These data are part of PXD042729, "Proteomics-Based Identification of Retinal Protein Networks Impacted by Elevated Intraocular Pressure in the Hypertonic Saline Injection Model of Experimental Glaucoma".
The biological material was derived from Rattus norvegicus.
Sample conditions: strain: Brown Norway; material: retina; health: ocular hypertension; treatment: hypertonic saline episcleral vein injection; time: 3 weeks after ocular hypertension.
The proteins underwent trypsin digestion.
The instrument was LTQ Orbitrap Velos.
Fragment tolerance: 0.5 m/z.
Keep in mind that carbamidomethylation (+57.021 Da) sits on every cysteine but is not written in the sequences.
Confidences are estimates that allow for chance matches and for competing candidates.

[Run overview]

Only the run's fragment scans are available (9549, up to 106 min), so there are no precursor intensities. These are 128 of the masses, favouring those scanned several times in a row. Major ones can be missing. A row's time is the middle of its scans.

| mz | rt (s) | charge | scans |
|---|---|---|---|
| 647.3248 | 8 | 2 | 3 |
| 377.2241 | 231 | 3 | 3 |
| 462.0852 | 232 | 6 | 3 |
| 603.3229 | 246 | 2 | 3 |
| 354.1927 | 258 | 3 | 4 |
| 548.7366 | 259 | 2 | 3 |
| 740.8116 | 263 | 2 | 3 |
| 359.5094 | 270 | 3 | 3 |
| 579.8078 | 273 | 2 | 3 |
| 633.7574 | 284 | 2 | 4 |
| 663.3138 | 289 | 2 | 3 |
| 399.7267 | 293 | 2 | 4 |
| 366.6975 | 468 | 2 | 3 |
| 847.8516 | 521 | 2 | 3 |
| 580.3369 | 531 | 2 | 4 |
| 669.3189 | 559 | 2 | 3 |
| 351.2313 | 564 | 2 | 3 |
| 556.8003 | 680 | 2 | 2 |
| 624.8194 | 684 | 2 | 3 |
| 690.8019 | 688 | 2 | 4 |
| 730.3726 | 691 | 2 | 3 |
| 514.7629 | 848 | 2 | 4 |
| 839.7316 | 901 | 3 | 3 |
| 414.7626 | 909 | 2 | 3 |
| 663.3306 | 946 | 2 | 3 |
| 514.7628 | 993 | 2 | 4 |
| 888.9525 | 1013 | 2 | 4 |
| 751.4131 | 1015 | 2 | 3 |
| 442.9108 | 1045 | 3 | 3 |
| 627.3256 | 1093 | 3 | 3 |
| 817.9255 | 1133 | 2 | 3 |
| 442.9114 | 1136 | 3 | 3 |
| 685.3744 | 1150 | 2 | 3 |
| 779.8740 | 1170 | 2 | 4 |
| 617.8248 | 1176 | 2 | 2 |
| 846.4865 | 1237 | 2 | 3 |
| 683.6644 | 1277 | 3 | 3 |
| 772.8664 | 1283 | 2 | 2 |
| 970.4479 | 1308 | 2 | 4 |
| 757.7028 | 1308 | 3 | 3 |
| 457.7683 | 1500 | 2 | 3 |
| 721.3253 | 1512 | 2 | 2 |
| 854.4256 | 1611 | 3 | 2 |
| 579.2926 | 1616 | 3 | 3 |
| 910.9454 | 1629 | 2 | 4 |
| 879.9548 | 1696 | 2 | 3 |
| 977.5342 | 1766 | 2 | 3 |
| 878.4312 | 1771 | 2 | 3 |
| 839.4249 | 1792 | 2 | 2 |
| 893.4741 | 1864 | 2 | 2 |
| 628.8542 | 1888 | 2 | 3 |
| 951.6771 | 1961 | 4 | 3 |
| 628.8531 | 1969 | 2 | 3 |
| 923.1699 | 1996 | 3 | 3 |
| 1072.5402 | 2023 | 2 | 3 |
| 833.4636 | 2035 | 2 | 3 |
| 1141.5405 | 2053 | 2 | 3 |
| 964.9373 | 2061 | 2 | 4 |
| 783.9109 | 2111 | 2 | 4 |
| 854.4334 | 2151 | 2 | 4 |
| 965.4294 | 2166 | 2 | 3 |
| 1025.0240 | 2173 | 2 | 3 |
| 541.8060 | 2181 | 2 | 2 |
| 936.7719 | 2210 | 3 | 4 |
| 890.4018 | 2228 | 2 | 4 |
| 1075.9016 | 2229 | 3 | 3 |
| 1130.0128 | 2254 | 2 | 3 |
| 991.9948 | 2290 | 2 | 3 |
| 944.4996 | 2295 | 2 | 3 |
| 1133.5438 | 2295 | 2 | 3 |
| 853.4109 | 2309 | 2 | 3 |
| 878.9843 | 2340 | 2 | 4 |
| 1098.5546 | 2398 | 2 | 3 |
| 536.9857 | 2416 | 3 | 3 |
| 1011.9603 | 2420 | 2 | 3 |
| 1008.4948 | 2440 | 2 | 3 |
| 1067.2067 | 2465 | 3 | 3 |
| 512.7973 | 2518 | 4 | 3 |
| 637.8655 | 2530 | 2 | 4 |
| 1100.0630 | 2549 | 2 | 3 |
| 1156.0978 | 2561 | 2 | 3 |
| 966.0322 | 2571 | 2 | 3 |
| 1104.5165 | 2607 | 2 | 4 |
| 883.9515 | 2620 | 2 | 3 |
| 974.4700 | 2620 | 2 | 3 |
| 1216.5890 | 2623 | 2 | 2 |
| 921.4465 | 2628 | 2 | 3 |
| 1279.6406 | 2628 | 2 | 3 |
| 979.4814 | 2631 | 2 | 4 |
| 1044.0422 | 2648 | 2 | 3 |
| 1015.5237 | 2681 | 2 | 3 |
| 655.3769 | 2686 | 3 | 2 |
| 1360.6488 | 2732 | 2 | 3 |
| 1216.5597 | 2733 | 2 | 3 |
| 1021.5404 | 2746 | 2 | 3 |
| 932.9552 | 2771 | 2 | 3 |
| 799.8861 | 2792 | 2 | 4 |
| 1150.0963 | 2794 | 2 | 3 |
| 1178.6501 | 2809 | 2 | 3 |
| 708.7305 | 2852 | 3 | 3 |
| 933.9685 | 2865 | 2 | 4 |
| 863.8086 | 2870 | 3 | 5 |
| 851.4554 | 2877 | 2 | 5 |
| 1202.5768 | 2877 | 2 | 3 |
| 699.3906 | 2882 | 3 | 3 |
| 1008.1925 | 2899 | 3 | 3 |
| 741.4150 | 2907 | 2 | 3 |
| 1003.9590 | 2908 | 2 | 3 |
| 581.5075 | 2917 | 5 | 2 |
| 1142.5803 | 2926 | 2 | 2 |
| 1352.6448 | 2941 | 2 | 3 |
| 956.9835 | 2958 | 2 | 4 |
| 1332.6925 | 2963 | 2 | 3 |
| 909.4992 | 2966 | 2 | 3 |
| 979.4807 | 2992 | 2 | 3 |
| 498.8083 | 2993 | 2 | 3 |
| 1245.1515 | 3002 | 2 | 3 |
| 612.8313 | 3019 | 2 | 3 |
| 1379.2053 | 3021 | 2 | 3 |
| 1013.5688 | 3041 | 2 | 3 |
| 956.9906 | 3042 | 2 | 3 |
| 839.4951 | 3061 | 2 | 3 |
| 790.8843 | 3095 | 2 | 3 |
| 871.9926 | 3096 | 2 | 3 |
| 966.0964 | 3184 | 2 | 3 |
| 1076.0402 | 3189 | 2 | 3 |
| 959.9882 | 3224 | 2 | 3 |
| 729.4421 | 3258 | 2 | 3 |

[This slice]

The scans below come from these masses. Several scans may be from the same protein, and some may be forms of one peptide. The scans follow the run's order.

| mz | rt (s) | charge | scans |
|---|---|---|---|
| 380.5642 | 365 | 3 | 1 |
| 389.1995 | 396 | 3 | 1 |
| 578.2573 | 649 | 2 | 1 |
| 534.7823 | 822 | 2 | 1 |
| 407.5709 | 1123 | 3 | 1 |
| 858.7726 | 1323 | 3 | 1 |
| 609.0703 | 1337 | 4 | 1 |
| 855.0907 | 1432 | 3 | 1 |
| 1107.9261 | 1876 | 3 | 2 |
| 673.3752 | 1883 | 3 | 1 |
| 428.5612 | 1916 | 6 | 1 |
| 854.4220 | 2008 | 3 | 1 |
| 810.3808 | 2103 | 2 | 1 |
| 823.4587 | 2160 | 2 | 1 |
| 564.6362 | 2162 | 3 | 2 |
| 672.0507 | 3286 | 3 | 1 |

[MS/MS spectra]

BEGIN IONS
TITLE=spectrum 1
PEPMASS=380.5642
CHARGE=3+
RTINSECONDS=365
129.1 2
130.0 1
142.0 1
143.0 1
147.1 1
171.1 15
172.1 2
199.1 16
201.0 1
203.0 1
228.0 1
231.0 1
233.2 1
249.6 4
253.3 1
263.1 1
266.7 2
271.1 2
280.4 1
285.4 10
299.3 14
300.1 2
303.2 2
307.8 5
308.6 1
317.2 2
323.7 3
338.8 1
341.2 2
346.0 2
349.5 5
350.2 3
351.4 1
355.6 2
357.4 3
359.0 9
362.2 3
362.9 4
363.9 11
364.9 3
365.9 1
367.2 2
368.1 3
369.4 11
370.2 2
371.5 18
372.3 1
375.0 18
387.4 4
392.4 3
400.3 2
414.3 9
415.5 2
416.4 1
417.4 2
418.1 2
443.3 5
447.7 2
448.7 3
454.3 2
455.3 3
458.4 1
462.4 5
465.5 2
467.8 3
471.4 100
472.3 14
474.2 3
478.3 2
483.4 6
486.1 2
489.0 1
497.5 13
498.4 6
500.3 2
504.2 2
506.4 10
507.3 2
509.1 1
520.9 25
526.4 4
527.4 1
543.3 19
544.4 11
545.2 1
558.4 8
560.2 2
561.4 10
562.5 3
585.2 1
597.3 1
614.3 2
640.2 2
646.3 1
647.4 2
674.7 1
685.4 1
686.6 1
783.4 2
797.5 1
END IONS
ID: VVKQAAEGPLK
Confidence in the match: 0.99
Annotation: {"171.1": "a2", "199.1": "b2", "299.3": "b6²⁺ or a3", "307.8": "y6²⁺", "357.4": "y3", "363.9": "b7²⁺", "392.4": "b8²⁺", "414.3": "y4", "415.5": "y4 isotope", "455.3": "b4", "471.4": "y9²⁺", "497.5": "b10²⁺", "520.9": "y10²⁺", "526.4": "b5", "527.4": "b5 isotope", "543.3": "y5"}

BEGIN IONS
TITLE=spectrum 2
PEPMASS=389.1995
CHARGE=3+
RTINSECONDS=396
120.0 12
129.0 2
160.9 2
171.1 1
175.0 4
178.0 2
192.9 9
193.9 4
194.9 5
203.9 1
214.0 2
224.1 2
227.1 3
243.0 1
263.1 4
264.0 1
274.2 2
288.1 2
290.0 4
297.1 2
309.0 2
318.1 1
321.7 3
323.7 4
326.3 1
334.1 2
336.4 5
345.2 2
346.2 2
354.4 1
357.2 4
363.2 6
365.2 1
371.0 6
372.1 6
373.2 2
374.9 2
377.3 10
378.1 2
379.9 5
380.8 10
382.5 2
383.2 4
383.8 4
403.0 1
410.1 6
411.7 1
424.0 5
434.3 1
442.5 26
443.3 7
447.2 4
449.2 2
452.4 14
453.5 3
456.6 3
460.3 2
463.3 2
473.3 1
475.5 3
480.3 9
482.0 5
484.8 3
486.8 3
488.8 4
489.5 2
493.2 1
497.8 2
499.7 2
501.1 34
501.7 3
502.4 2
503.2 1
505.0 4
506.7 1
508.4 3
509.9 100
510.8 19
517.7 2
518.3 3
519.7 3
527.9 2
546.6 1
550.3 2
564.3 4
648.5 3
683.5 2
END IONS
ID: FNGTVKAEDGK
Confidence in the match: 0.80
Annotation: {"120.0": "immonium F", "509.9": "y10²⁺"}

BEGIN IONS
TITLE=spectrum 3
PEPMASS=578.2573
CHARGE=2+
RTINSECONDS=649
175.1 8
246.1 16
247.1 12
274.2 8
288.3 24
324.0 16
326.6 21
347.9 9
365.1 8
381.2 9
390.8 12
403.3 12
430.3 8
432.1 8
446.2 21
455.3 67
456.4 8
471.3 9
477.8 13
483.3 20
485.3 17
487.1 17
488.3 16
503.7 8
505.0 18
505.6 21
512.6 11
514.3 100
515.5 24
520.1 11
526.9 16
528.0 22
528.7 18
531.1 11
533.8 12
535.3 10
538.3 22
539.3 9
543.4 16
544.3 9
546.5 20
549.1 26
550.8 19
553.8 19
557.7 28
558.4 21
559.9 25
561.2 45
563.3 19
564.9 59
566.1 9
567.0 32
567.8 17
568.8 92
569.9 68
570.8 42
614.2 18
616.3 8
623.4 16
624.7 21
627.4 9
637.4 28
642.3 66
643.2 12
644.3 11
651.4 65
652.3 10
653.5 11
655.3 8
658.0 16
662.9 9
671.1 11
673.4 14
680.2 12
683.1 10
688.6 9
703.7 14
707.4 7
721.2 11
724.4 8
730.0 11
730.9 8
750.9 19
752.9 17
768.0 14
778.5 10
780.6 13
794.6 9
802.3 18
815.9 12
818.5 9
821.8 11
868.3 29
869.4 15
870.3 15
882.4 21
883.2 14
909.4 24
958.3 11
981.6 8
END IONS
ID: MDEEHPELR
Confidence in the match: 0.99
Annotation: {"175.1": "y1", "288.3": "y2", "455.3": "y7²⁺", "487.1": "b4-H2O", "514.3": "y4", "568.8": "precursor-H2O²⁺", "642.3": "b5", "643.2": "b5 isotope", "651.4": "y5", "652.3": "y5 isotope", "721.2": "b6-H2O", "780.6": "y6", "868.3": "b7", "869.4": "b7 isotope", "909.4": "y7"}

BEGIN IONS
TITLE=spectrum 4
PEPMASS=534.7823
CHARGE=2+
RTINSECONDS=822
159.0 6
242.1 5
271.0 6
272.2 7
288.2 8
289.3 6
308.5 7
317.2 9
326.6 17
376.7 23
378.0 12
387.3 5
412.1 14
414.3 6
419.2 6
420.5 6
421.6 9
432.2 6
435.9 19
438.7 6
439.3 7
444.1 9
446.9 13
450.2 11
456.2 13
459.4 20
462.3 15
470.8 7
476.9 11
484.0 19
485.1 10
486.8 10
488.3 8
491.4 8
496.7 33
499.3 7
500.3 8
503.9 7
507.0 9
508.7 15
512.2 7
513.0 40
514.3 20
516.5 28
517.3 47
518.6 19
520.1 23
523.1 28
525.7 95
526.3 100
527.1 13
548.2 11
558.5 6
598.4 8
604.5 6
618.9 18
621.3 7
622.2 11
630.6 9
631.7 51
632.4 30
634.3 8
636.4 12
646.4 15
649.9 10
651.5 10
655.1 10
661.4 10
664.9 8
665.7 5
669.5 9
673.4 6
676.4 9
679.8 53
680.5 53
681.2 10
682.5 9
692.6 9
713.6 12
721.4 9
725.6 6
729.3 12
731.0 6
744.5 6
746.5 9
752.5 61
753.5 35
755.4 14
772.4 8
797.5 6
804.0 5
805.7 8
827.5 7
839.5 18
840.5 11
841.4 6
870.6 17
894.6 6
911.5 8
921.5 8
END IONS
ID: SAGTPVHFPR
Confidence in the match: 0.99
Annotation: {"159.0": "b2", "272.2": "y2", "317.2": "b4", "376.7": "y6²⁺", "414.3": "b5", "419.2": "y3", "491.4": "y9²⁺", "525.7": "precursor-H2O²⁺", "632.4": "b7-H2O", "752.5": "y6", "753.5": "y6 isotope", "797.5": "b8", "894.6": "b9"}

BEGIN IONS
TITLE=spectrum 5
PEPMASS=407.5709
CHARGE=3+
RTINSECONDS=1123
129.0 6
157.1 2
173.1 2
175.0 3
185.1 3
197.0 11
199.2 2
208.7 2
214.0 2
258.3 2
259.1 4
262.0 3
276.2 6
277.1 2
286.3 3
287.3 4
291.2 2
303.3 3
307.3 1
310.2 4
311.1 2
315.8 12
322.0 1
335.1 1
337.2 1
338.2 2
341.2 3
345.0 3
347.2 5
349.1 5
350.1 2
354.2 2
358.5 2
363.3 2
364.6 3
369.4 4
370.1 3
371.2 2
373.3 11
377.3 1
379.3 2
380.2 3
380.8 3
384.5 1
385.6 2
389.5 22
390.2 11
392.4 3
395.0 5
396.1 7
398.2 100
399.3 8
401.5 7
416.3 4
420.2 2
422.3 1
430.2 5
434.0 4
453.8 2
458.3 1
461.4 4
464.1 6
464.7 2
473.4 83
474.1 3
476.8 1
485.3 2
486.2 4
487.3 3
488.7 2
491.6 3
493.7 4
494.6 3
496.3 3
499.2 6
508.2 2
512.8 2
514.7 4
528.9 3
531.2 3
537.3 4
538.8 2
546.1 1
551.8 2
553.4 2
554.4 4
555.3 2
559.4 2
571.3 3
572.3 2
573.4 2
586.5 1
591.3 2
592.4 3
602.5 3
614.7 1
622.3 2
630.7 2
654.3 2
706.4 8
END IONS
ID: FKSIDDVIKR
Confidence in the match: 0.99
Annotation: {"276.2": "b2", "303.3": "y2", "315.8": "y5²⁺", "373.3": "y6²⁺", "398.2": "y3-H2O", "416.3": "y3", "473.4": "y8²⁺", "706.4": "b6"}

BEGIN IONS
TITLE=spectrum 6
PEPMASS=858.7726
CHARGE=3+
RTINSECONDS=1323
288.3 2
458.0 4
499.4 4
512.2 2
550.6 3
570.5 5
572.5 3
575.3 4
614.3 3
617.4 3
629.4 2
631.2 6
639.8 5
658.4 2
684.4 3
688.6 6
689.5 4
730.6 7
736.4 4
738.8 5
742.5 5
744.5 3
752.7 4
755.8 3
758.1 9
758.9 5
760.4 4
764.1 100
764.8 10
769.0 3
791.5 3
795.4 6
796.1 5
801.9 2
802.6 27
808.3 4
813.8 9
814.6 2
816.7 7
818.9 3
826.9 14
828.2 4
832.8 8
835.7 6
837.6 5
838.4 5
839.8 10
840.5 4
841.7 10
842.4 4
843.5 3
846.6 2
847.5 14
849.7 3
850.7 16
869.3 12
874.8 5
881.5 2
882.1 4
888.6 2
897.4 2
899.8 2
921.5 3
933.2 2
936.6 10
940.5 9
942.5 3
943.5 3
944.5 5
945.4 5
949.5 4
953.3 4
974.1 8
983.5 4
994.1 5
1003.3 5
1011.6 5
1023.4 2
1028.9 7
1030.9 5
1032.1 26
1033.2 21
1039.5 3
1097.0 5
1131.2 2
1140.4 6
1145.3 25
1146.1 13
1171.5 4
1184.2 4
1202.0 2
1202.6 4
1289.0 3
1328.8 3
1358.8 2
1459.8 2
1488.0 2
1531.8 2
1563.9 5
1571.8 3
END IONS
ID: GLDPEPTQPGTVKNPTEAATAPASPK
Confidence in the match: 0.99
Annotation: {"499.4": "y5", "512.2": "b5", "742.5": "y8", "764.1": "y23³⁺", "795.4": "y9-H2O", "802.6": "y24³⁺", "839.8": "y25³⁺", "869.3": "y18²⁺", "881.5": "b17²⁺", "933.2": "y19²⁺", "942.5": "y10", "983.5": "y20²⁺", "1032.1": "y21²⁺", "1145.3": "y23²⁺", "1202.6": "y24²⁺", "1531.8": "b15"}

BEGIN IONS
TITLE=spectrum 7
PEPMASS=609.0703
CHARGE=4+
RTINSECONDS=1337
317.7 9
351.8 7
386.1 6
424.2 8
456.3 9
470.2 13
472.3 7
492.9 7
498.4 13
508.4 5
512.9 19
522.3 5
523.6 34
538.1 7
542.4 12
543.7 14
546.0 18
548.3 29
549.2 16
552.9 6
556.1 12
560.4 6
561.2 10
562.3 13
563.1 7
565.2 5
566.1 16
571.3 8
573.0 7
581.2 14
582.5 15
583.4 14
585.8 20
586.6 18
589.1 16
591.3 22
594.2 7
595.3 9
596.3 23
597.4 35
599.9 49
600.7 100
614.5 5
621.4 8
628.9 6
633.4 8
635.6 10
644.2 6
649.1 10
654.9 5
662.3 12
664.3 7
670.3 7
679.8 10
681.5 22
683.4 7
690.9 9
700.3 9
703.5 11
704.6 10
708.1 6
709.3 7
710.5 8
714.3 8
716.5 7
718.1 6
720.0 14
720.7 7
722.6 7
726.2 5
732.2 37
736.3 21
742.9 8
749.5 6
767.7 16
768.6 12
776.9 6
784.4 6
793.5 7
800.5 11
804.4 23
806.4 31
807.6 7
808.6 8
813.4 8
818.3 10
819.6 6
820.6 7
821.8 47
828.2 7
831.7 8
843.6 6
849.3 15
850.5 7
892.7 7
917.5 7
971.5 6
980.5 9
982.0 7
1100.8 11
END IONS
ID: QTLEKHYGDKPVGMGGTFLVQK
Confidence in the match: 0.99
Annotation: {"317.7": "y5²⁺", "470.2": "y4-NH3 or b8-H2O²⁺", "600.7": "b10²⁺ or b17³⁺", "681.5": "y13²⁺", "767.7": "y15²⁺", "821.8": "b15²⁺", "849.3": "y8", "850.5": "y8 isotope", "917.5": "y17²⁺", "980.5": "y9"}

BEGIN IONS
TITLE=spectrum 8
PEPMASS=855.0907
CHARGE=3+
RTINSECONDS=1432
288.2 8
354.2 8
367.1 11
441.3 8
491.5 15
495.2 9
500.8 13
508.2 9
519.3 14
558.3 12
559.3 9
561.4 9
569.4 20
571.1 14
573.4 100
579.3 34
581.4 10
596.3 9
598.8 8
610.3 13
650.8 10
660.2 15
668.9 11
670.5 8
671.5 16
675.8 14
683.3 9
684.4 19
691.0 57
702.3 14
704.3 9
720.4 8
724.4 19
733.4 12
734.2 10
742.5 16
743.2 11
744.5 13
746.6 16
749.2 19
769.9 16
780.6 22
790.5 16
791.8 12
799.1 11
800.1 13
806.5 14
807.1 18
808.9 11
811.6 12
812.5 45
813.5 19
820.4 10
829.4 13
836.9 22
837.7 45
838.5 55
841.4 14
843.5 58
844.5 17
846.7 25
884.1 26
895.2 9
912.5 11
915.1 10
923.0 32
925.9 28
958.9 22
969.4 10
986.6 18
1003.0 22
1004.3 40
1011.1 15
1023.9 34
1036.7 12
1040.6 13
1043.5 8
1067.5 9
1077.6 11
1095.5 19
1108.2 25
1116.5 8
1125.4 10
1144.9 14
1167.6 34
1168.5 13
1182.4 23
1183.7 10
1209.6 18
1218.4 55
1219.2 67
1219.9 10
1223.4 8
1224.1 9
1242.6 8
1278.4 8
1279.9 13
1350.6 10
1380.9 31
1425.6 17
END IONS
ID: KTETVCTFTDGALVQHQKWEGK
Confidence in the match: 0.99
Annotation: {"519.3": "y4", "691.0": "y12²⁺", "702.3": "b6-NH3 or y18³⁺", "799.1": "y14²⁺", "812.5": "y21³⁺", "820.4": "b7", "895.2": "b16²⁺", "912.5": "y7", "923.0": "y16²⁺", "958.9": "b17²⁺", "1003.0": "y17²⁺", "1040.6": "y8", "1116.5": "b19²⁺", "1167.6": "y20²⁺", "1218.4": "y21²⁺", "1380.9": "y12"}

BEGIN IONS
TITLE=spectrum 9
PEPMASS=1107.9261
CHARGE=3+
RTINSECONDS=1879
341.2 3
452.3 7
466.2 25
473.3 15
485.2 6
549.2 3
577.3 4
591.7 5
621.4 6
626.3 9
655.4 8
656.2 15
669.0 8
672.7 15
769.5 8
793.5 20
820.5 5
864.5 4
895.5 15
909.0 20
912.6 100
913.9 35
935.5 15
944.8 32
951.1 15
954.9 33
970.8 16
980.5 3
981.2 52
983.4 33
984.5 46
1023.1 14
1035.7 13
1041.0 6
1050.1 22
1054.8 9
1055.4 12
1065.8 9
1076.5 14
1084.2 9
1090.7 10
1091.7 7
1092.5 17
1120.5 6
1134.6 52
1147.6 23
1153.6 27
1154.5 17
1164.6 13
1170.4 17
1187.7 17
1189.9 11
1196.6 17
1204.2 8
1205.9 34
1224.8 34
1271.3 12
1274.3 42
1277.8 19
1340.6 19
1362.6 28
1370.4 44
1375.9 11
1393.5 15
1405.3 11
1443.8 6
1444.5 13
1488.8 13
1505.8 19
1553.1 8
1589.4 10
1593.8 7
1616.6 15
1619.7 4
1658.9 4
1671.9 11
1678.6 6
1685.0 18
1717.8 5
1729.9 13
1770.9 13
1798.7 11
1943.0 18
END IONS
ID: VPATSKPSPTPTPTPAGAASPLAAVAAPATEAPQAK
Confidence in the match: 0.90
Annotation: {"577.3": "y12²⁺", "626.3": "y6-NH3", "895.5": "y9-NH3", "909.0": "b20²⁺", "912.6": "y9", "980.5": "y22²⁺", "983.4": "y10", "1054.8": "y11", "1134.6": "b25²⁺", "1147.6": "b12-NH3", "1153.6": "y12", "1154.5": "y12 isotope", "1164.6": "b12", "1170.4": "b26²⁺", "1196.6": "b27-H2O²⁺", "1205.9": "b27²⁺", "1224.8": "y13", "1277.8": "y28²⁺", "1340.6": "b30²⁺", "1362.6": "b14", "1488.8": "b33²⁺ or y16-NH3", "1505.8": "y16", "1553.1": "b34²⁺", "1658.9": "b18", "1717.8": "y19-NH3", "1729.9": "b19"}

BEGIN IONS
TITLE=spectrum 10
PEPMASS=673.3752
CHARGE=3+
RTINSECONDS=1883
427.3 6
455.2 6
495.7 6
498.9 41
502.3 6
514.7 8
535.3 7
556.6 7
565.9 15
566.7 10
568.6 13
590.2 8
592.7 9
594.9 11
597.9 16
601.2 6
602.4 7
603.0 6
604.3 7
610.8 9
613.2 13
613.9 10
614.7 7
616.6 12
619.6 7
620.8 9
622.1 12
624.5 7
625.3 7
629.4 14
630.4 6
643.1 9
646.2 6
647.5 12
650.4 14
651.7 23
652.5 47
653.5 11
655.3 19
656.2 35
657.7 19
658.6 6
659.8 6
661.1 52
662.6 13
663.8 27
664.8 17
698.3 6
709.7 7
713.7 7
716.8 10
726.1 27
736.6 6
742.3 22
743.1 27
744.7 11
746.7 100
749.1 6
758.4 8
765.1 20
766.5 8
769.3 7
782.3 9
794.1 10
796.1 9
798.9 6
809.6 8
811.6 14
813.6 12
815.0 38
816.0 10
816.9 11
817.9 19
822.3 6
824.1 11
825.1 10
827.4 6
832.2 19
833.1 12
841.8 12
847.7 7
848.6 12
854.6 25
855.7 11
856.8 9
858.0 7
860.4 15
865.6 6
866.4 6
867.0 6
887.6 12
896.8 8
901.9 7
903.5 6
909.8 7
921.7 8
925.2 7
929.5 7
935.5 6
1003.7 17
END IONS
ID: AVGKVIPELN(deam)GKLTGM(ox)AFR
Confidence in the match: 0.95
Annotation: {"455.2": "b5", "498.9": "y9²⁺", "661.1": "b13²⁺", "698.3": "y6", "726.1": "y13²⁺", "782.3": "y14²⁺", "811.6": "y7", "813.6": "b16²⁺", "832.2": "y15²⁺"}

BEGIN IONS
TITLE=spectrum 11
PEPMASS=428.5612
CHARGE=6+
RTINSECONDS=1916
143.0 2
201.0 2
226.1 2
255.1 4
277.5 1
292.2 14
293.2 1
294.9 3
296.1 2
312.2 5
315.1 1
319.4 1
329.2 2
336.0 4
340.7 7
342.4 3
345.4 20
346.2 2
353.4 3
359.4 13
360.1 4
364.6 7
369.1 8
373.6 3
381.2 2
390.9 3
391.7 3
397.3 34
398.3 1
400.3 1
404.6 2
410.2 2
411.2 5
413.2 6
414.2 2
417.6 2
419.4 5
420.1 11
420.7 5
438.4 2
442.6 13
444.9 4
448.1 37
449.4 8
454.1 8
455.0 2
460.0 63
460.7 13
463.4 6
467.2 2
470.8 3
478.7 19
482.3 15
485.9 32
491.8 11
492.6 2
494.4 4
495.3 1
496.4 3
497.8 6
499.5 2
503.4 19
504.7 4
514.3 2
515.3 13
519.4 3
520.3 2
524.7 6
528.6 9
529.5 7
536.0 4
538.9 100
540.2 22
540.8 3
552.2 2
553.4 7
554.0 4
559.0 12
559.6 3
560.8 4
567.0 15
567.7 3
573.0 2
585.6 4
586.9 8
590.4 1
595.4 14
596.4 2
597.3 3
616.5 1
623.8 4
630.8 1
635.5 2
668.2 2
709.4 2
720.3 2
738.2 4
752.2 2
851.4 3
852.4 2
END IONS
ID: AADHVEDLPGALSTLSDLHAHKLR
Confidence in the match: 0.98
Annotation: {"460.0": "y12³⁺", "503.4": "b10²⁺", "538.9": "b11²⁺ or y9²⁺", "553.4": "y4", "595.4": "b12²⁺ or y10²⁺", "738.2": "b7", "851.4": "b8", "852.4": "b8 isotope"}

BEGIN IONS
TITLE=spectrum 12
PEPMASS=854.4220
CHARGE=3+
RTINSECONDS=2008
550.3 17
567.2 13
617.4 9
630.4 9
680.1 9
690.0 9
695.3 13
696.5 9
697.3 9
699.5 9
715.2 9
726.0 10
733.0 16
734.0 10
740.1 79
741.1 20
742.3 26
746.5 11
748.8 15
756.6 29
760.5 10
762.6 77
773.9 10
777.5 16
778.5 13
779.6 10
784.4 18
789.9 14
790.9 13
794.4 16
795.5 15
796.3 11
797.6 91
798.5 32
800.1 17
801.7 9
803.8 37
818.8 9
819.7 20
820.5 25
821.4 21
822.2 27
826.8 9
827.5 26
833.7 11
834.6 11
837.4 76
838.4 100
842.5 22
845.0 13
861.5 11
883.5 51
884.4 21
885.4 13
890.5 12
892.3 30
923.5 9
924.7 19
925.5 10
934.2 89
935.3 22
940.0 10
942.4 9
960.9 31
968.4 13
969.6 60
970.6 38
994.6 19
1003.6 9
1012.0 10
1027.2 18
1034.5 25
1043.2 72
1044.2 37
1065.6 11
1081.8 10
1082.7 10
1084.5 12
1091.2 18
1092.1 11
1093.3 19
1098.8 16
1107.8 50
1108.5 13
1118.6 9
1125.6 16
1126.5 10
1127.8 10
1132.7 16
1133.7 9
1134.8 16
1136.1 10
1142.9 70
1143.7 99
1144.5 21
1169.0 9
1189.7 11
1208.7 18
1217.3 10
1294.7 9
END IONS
ID: YLAEFATGN(deam)DRKEAAENSLVAYK
Confidence in the match: 0.85
Annotation: {"695.3": "b6", "740.1": "y13²⁺", "762.6": "y21³⁺", "784.4": "b14²⁺", "794.4": "y7", "797.6": "y14²⁺", "883.5": "y16²⁺", "923.5": "y8", "934.2": "y17²⁺", "968.4": "b9", "969.6": "y18²⁺", "994.6": "y9", "1043.2": "y19²⁺", "1065.6": "y10", "1091.2": "b20²⁺", "1107.8": "y20²⁺", "1142.9": "y21²⁺"}

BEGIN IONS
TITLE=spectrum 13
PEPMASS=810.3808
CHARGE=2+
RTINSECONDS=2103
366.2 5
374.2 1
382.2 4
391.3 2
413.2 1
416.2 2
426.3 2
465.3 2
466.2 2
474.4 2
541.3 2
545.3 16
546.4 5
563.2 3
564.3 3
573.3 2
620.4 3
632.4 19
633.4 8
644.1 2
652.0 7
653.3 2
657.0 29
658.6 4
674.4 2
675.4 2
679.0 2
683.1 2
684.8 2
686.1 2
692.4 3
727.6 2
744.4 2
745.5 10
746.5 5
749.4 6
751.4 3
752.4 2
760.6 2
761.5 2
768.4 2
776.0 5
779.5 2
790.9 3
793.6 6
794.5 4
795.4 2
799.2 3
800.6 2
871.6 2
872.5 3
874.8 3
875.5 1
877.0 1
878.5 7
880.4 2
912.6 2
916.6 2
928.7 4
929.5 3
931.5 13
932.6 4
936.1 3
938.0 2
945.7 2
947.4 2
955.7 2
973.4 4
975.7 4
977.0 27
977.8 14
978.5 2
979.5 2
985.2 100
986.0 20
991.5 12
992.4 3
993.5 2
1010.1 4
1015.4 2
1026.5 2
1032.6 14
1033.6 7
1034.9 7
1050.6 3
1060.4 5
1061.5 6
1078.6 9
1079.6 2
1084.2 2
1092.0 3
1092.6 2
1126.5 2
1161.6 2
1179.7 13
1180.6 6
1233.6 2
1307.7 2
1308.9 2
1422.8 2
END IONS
ID: no reliable match

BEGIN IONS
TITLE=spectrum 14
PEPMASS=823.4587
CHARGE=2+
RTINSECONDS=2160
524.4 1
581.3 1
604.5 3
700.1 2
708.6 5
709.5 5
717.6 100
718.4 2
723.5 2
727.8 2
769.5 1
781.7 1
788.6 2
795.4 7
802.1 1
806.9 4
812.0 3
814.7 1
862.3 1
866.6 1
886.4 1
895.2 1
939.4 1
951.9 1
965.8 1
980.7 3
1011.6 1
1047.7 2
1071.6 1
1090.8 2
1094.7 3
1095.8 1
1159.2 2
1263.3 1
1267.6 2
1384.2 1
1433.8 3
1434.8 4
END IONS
ID: VIPELNGKLTGMAFR
Confidence in the match: 0.99
Annotation: {"581.3": "y5", "604.5": "y11²⁺", "708.6": "y13-H2O²⁺", "717.6": "y13²⁺", "723.5": "b7", "795.4": "y7", "980.7": "y9", "1433.8": "y13"}

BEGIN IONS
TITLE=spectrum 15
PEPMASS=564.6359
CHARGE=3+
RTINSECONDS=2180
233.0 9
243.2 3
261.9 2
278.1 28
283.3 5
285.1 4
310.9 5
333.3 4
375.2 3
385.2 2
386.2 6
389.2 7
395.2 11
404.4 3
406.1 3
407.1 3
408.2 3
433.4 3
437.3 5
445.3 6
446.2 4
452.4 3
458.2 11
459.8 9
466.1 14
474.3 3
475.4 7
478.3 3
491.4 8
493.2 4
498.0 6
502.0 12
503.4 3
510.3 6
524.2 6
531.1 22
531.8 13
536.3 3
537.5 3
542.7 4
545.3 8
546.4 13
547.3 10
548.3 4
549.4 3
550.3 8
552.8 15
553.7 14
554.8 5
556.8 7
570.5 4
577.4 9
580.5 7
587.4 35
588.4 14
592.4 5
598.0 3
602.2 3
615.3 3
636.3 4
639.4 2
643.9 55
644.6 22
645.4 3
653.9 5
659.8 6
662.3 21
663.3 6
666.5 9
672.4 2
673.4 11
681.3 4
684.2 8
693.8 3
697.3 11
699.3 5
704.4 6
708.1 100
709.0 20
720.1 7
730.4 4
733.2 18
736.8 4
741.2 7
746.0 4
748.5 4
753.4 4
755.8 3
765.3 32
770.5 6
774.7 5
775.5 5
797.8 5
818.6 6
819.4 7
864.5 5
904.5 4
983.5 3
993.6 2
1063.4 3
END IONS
ID: unknown

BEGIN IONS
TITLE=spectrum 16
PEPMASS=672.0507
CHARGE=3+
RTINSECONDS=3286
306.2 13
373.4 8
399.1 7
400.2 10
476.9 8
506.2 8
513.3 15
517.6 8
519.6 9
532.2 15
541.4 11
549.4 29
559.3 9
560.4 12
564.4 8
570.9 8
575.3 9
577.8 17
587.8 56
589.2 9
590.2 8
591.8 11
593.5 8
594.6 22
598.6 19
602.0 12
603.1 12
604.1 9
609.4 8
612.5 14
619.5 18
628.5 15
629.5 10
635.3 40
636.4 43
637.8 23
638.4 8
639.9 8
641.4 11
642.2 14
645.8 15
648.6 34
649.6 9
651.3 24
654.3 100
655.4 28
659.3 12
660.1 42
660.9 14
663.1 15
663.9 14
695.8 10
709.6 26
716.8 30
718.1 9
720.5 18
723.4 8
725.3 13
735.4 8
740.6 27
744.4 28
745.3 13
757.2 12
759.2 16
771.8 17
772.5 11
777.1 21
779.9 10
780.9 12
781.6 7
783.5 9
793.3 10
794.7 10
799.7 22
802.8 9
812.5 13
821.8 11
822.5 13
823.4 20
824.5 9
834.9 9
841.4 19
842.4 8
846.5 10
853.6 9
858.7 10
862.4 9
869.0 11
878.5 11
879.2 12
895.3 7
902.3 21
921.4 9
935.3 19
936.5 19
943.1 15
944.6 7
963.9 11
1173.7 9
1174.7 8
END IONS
ID: AAGTTAPAVTPAADALYVLLK
Confidence in the match: 0.40
Annotation: {"373.4": "y3", "587.8": "y11²⁺", "598.6": "b14²⁺", "635.3": "y5", "637.8": "y12²⁺", "641.4": "b8", "771.8": "y15²⁺ or b17²⁺", "841.4": "b10", "842.4": "b10 isotope", "936.5": "y19²⁺", "1173.7": "y11", "1174.7": "y11 isotope"}

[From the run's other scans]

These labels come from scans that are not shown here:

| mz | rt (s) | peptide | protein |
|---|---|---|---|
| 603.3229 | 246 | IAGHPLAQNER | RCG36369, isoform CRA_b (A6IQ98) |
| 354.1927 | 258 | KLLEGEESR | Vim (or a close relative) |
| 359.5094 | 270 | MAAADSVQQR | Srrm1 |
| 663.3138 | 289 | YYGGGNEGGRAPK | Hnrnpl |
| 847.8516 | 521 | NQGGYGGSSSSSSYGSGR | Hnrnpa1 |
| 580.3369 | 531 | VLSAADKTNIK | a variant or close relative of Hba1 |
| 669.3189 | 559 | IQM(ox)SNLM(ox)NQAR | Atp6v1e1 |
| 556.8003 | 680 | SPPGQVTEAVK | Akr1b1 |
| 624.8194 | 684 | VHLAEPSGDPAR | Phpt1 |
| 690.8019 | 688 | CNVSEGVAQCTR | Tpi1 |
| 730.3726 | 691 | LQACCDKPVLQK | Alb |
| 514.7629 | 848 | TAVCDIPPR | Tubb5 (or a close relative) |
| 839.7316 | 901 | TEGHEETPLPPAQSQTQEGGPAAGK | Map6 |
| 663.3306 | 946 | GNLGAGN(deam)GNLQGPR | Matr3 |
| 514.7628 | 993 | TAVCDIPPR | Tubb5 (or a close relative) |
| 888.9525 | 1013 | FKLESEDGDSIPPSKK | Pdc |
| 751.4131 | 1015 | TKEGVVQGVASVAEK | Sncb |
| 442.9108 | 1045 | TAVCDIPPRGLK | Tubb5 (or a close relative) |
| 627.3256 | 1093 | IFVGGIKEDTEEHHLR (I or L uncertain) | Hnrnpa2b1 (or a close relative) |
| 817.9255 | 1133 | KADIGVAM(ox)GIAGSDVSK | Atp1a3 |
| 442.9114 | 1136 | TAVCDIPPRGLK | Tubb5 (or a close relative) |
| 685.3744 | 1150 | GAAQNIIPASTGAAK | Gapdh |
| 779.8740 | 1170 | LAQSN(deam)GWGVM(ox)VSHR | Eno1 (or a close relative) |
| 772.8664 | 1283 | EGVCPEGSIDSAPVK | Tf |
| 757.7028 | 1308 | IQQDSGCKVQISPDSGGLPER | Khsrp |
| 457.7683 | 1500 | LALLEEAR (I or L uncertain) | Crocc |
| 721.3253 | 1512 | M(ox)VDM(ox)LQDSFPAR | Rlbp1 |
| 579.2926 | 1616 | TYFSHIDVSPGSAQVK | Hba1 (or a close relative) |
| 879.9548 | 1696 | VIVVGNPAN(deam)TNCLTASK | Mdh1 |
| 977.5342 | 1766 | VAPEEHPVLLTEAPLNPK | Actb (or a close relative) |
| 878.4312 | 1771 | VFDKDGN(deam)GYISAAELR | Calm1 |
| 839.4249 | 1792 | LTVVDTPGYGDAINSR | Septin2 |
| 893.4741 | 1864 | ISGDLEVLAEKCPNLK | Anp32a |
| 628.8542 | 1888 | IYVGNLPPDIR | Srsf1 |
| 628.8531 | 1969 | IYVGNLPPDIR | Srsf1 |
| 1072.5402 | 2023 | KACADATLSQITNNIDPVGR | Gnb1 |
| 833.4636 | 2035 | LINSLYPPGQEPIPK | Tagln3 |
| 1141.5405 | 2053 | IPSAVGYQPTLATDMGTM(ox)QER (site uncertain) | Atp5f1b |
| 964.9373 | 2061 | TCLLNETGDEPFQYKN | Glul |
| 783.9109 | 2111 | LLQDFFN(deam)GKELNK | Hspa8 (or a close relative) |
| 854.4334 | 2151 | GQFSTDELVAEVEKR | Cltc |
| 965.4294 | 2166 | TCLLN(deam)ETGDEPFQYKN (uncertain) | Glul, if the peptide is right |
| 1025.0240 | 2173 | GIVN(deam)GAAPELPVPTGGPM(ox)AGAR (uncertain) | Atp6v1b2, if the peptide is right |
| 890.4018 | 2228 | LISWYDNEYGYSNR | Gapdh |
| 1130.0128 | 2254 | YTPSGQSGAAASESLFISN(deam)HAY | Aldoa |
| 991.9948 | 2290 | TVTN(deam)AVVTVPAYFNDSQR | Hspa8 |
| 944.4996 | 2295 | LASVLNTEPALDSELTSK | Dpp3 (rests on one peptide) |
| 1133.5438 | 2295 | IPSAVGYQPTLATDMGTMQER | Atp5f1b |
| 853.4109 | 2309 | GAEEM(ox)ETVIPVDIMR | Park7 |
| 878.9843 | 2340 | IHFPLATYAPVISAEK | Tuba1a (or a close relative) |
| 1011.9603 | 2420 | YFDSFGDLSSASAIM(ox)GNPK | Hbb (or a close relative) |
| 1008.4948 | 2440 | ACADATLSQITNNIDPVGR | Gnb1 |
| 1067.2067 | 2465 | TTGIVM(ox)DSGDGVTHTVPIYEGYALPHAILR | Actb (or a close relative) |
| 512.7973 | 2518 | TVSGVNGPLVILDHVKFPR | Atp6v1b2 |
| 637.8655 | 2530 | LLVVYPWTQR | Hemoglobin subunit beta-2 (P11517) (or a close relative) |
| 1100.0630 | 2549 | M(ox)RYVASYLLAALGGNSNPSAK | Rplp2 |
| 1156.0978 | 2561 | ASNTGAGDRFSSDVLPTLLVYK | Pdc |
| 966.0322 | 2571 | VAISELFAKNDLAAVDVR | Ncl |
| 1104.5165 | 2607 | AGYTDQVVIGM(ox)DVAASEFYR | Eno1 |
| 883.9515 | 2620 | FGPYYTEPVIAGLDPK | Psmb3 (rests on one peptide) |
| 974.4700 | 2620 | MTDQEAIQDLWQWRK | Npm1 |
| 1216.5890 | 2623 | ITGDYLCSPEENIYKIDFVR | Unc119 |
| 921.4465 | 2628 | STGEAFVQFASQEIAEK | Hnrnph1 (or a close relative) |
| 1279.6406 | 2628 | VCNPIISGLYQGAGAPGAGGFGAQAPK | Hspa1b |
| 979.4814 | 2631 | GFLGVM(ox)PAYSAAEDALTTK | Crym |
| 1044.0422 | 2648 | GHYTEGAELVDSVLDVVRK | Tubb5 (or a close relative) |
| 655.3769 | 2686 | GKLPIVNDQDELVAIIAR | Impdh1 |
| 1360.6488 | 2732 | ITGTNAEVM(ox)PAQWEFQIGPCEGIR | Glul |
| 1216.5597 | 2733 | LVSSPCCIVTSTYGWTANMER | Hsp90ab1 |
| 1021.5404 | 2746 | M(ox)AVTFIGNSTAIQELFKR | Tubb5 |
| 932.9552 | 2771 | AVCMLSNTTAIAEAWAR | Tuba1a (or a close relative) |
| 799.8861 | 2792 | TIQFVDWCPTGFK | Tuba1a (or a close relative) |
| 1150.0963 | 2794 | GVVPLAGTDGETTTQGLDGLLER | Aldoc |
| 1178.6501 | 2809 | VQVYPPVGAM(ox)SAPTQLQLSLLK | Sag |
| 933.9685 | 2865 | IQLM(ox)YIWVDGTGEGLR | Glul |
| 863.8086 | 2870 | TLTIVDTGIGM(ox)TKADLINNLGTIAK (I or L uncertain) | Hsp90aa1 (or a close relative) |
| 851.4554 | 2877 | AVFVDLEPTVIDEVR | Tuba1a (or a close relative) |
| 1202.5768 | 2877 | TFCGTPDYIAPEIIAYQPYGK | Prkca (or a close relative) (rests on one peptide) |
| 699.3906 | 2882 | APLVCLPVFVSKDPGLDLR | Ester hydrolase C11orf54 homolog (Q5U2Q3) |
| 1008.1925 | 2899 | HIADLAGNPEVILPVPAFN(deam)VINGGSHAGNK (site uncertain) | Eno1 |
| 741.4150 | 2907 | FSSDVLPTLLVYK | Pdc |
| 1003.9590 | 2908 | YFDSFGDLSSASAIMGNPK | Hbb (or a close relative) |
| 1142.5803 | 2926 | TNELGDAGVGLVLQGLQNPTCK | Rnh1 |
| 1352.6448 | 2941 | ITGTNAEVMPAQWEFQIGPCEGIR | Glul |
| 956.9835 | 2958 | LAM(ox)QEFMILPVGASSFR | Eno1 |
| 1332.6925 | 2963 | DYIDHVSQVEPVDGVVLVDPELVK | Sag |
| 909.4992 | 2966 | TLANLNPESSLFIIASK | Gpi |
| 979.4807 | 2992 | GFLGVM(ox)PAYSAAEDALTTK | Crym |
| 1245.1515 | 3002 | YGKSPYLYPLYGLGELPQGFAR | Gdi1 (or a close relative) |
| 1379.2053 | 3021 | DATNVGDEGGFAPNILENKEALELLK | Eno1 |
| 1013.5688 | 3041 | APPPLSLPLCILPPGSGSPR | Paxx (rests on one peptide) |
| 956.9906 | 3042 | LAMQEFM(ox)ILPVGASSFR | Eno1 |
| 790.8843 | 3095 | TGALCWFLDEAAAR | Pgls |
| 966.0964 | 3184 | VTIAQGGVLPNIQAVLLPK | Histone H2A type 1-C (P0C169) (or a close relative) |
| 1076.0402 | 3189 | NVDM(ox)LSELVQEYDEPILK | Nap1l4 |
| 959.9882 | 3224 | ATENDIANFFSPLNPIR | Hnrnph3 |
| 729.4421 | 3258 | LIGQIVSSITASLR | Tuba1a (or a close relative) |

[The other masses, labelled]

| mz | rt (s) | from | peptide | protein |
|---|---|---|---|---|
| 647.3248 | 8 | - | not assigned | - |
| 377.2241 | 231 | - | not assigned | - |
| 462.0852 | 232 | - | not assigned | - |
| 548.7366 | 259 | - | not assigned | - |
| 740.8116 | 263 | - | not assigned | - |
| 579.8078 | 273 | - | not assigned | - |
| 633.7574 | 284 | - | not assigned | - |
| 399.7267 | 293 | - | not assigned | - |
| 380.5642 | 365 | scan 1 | VVKQAAEGPLK | Gapdh |
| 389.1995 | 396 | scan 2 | FNGTVKAEDGK (uncertain) | Gapdh (or a close relative), if the peptide is right |
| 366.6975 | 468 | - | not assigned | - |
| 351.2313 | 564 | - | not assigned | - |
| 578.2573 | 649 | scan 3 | MDEEHPELR | Scrn1 |
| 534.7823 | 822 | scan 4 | SAGTPVHFPR | Gucy2e |
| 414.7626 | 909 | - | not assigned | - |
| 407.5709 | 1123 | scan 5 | FKSIDDVIKR | Aldh1a1 |
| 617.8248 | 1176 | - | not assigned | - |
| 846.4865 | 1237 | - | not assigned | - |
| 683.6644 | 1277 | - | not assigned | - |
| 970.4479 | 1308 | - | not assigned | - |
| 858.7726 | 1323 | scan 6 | GLDPEPTQPGTVKNPTEAATAPASPK | Ncam1 |
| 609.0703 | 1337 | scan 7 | QTLEKHYGDKPVGMGGTFLVQK | Ester hydrolase C11orf54 homolog (Q5U2Q3) |
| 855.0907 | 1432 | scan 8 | KTETVCTFTDGALVQHQKWEGK | Fabp5 |
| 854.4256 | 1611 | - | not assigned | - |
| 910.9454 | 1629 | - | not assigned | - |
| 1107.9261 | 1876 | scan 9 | VPATSKPSPTPTPTPAGAASPLAAVAAPATEAPQAK | Ncam1 |
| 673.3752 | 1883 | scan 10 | AVGKVIPELN(deam)GKLTGM(ox)AFR | Gapdh (or a close relative) |
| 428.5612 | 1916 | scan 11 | AADHVEDLPGALSTLSDLHAHKLR | Hba1 (or a close relative) |
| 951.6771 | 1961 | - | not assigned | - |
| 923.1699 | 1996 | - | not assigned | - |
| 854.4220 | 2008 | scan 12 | YLAEFATGN(deam)DRKEAAENSLVAYK | Ywhae |
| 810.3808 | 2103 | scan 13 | not assigned | - |
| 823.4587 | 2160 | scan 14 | VIPELNGKLTGMAFR | Gapdh (or a close relative) |
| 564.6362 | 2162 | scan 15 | not assigned | - |
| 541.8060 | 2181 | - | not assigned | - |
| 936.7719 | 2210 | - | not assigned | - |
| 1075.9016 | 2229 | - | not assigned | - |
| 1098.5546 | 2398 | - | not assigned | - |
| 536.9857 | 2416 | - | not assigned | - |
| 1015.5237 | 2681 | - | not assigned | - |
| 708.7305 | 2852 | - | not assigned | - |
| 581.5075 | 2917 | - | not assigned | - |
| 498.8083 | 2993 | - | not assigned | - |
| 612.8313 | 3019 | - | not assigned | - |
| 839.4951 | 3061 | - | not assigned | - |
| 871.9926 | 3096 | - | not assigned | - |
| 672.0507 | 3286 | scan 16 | AAGTTAPAVTPAADALYVLLK (only a guess) | Gucy2e, if the peptide is right |

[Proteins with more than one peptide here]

- Scans 1, 10 and 14: 3 peptides of Glyceraldehyde-3-phosphate dehydrogenase (Gapdh, P04797). These scans cover residues 214-232 and 259-269 of its 333 residues. 2 of the peptides could also come from a close relative. Scan 2 may belong here too.
- Scans 6 and 9: 2 peptides of Neural cell adhesion molecule 1 (Ncam1, A0A8I6ACD2). These scans cover residues 940-975 and 983-1008 of its 1119 residues.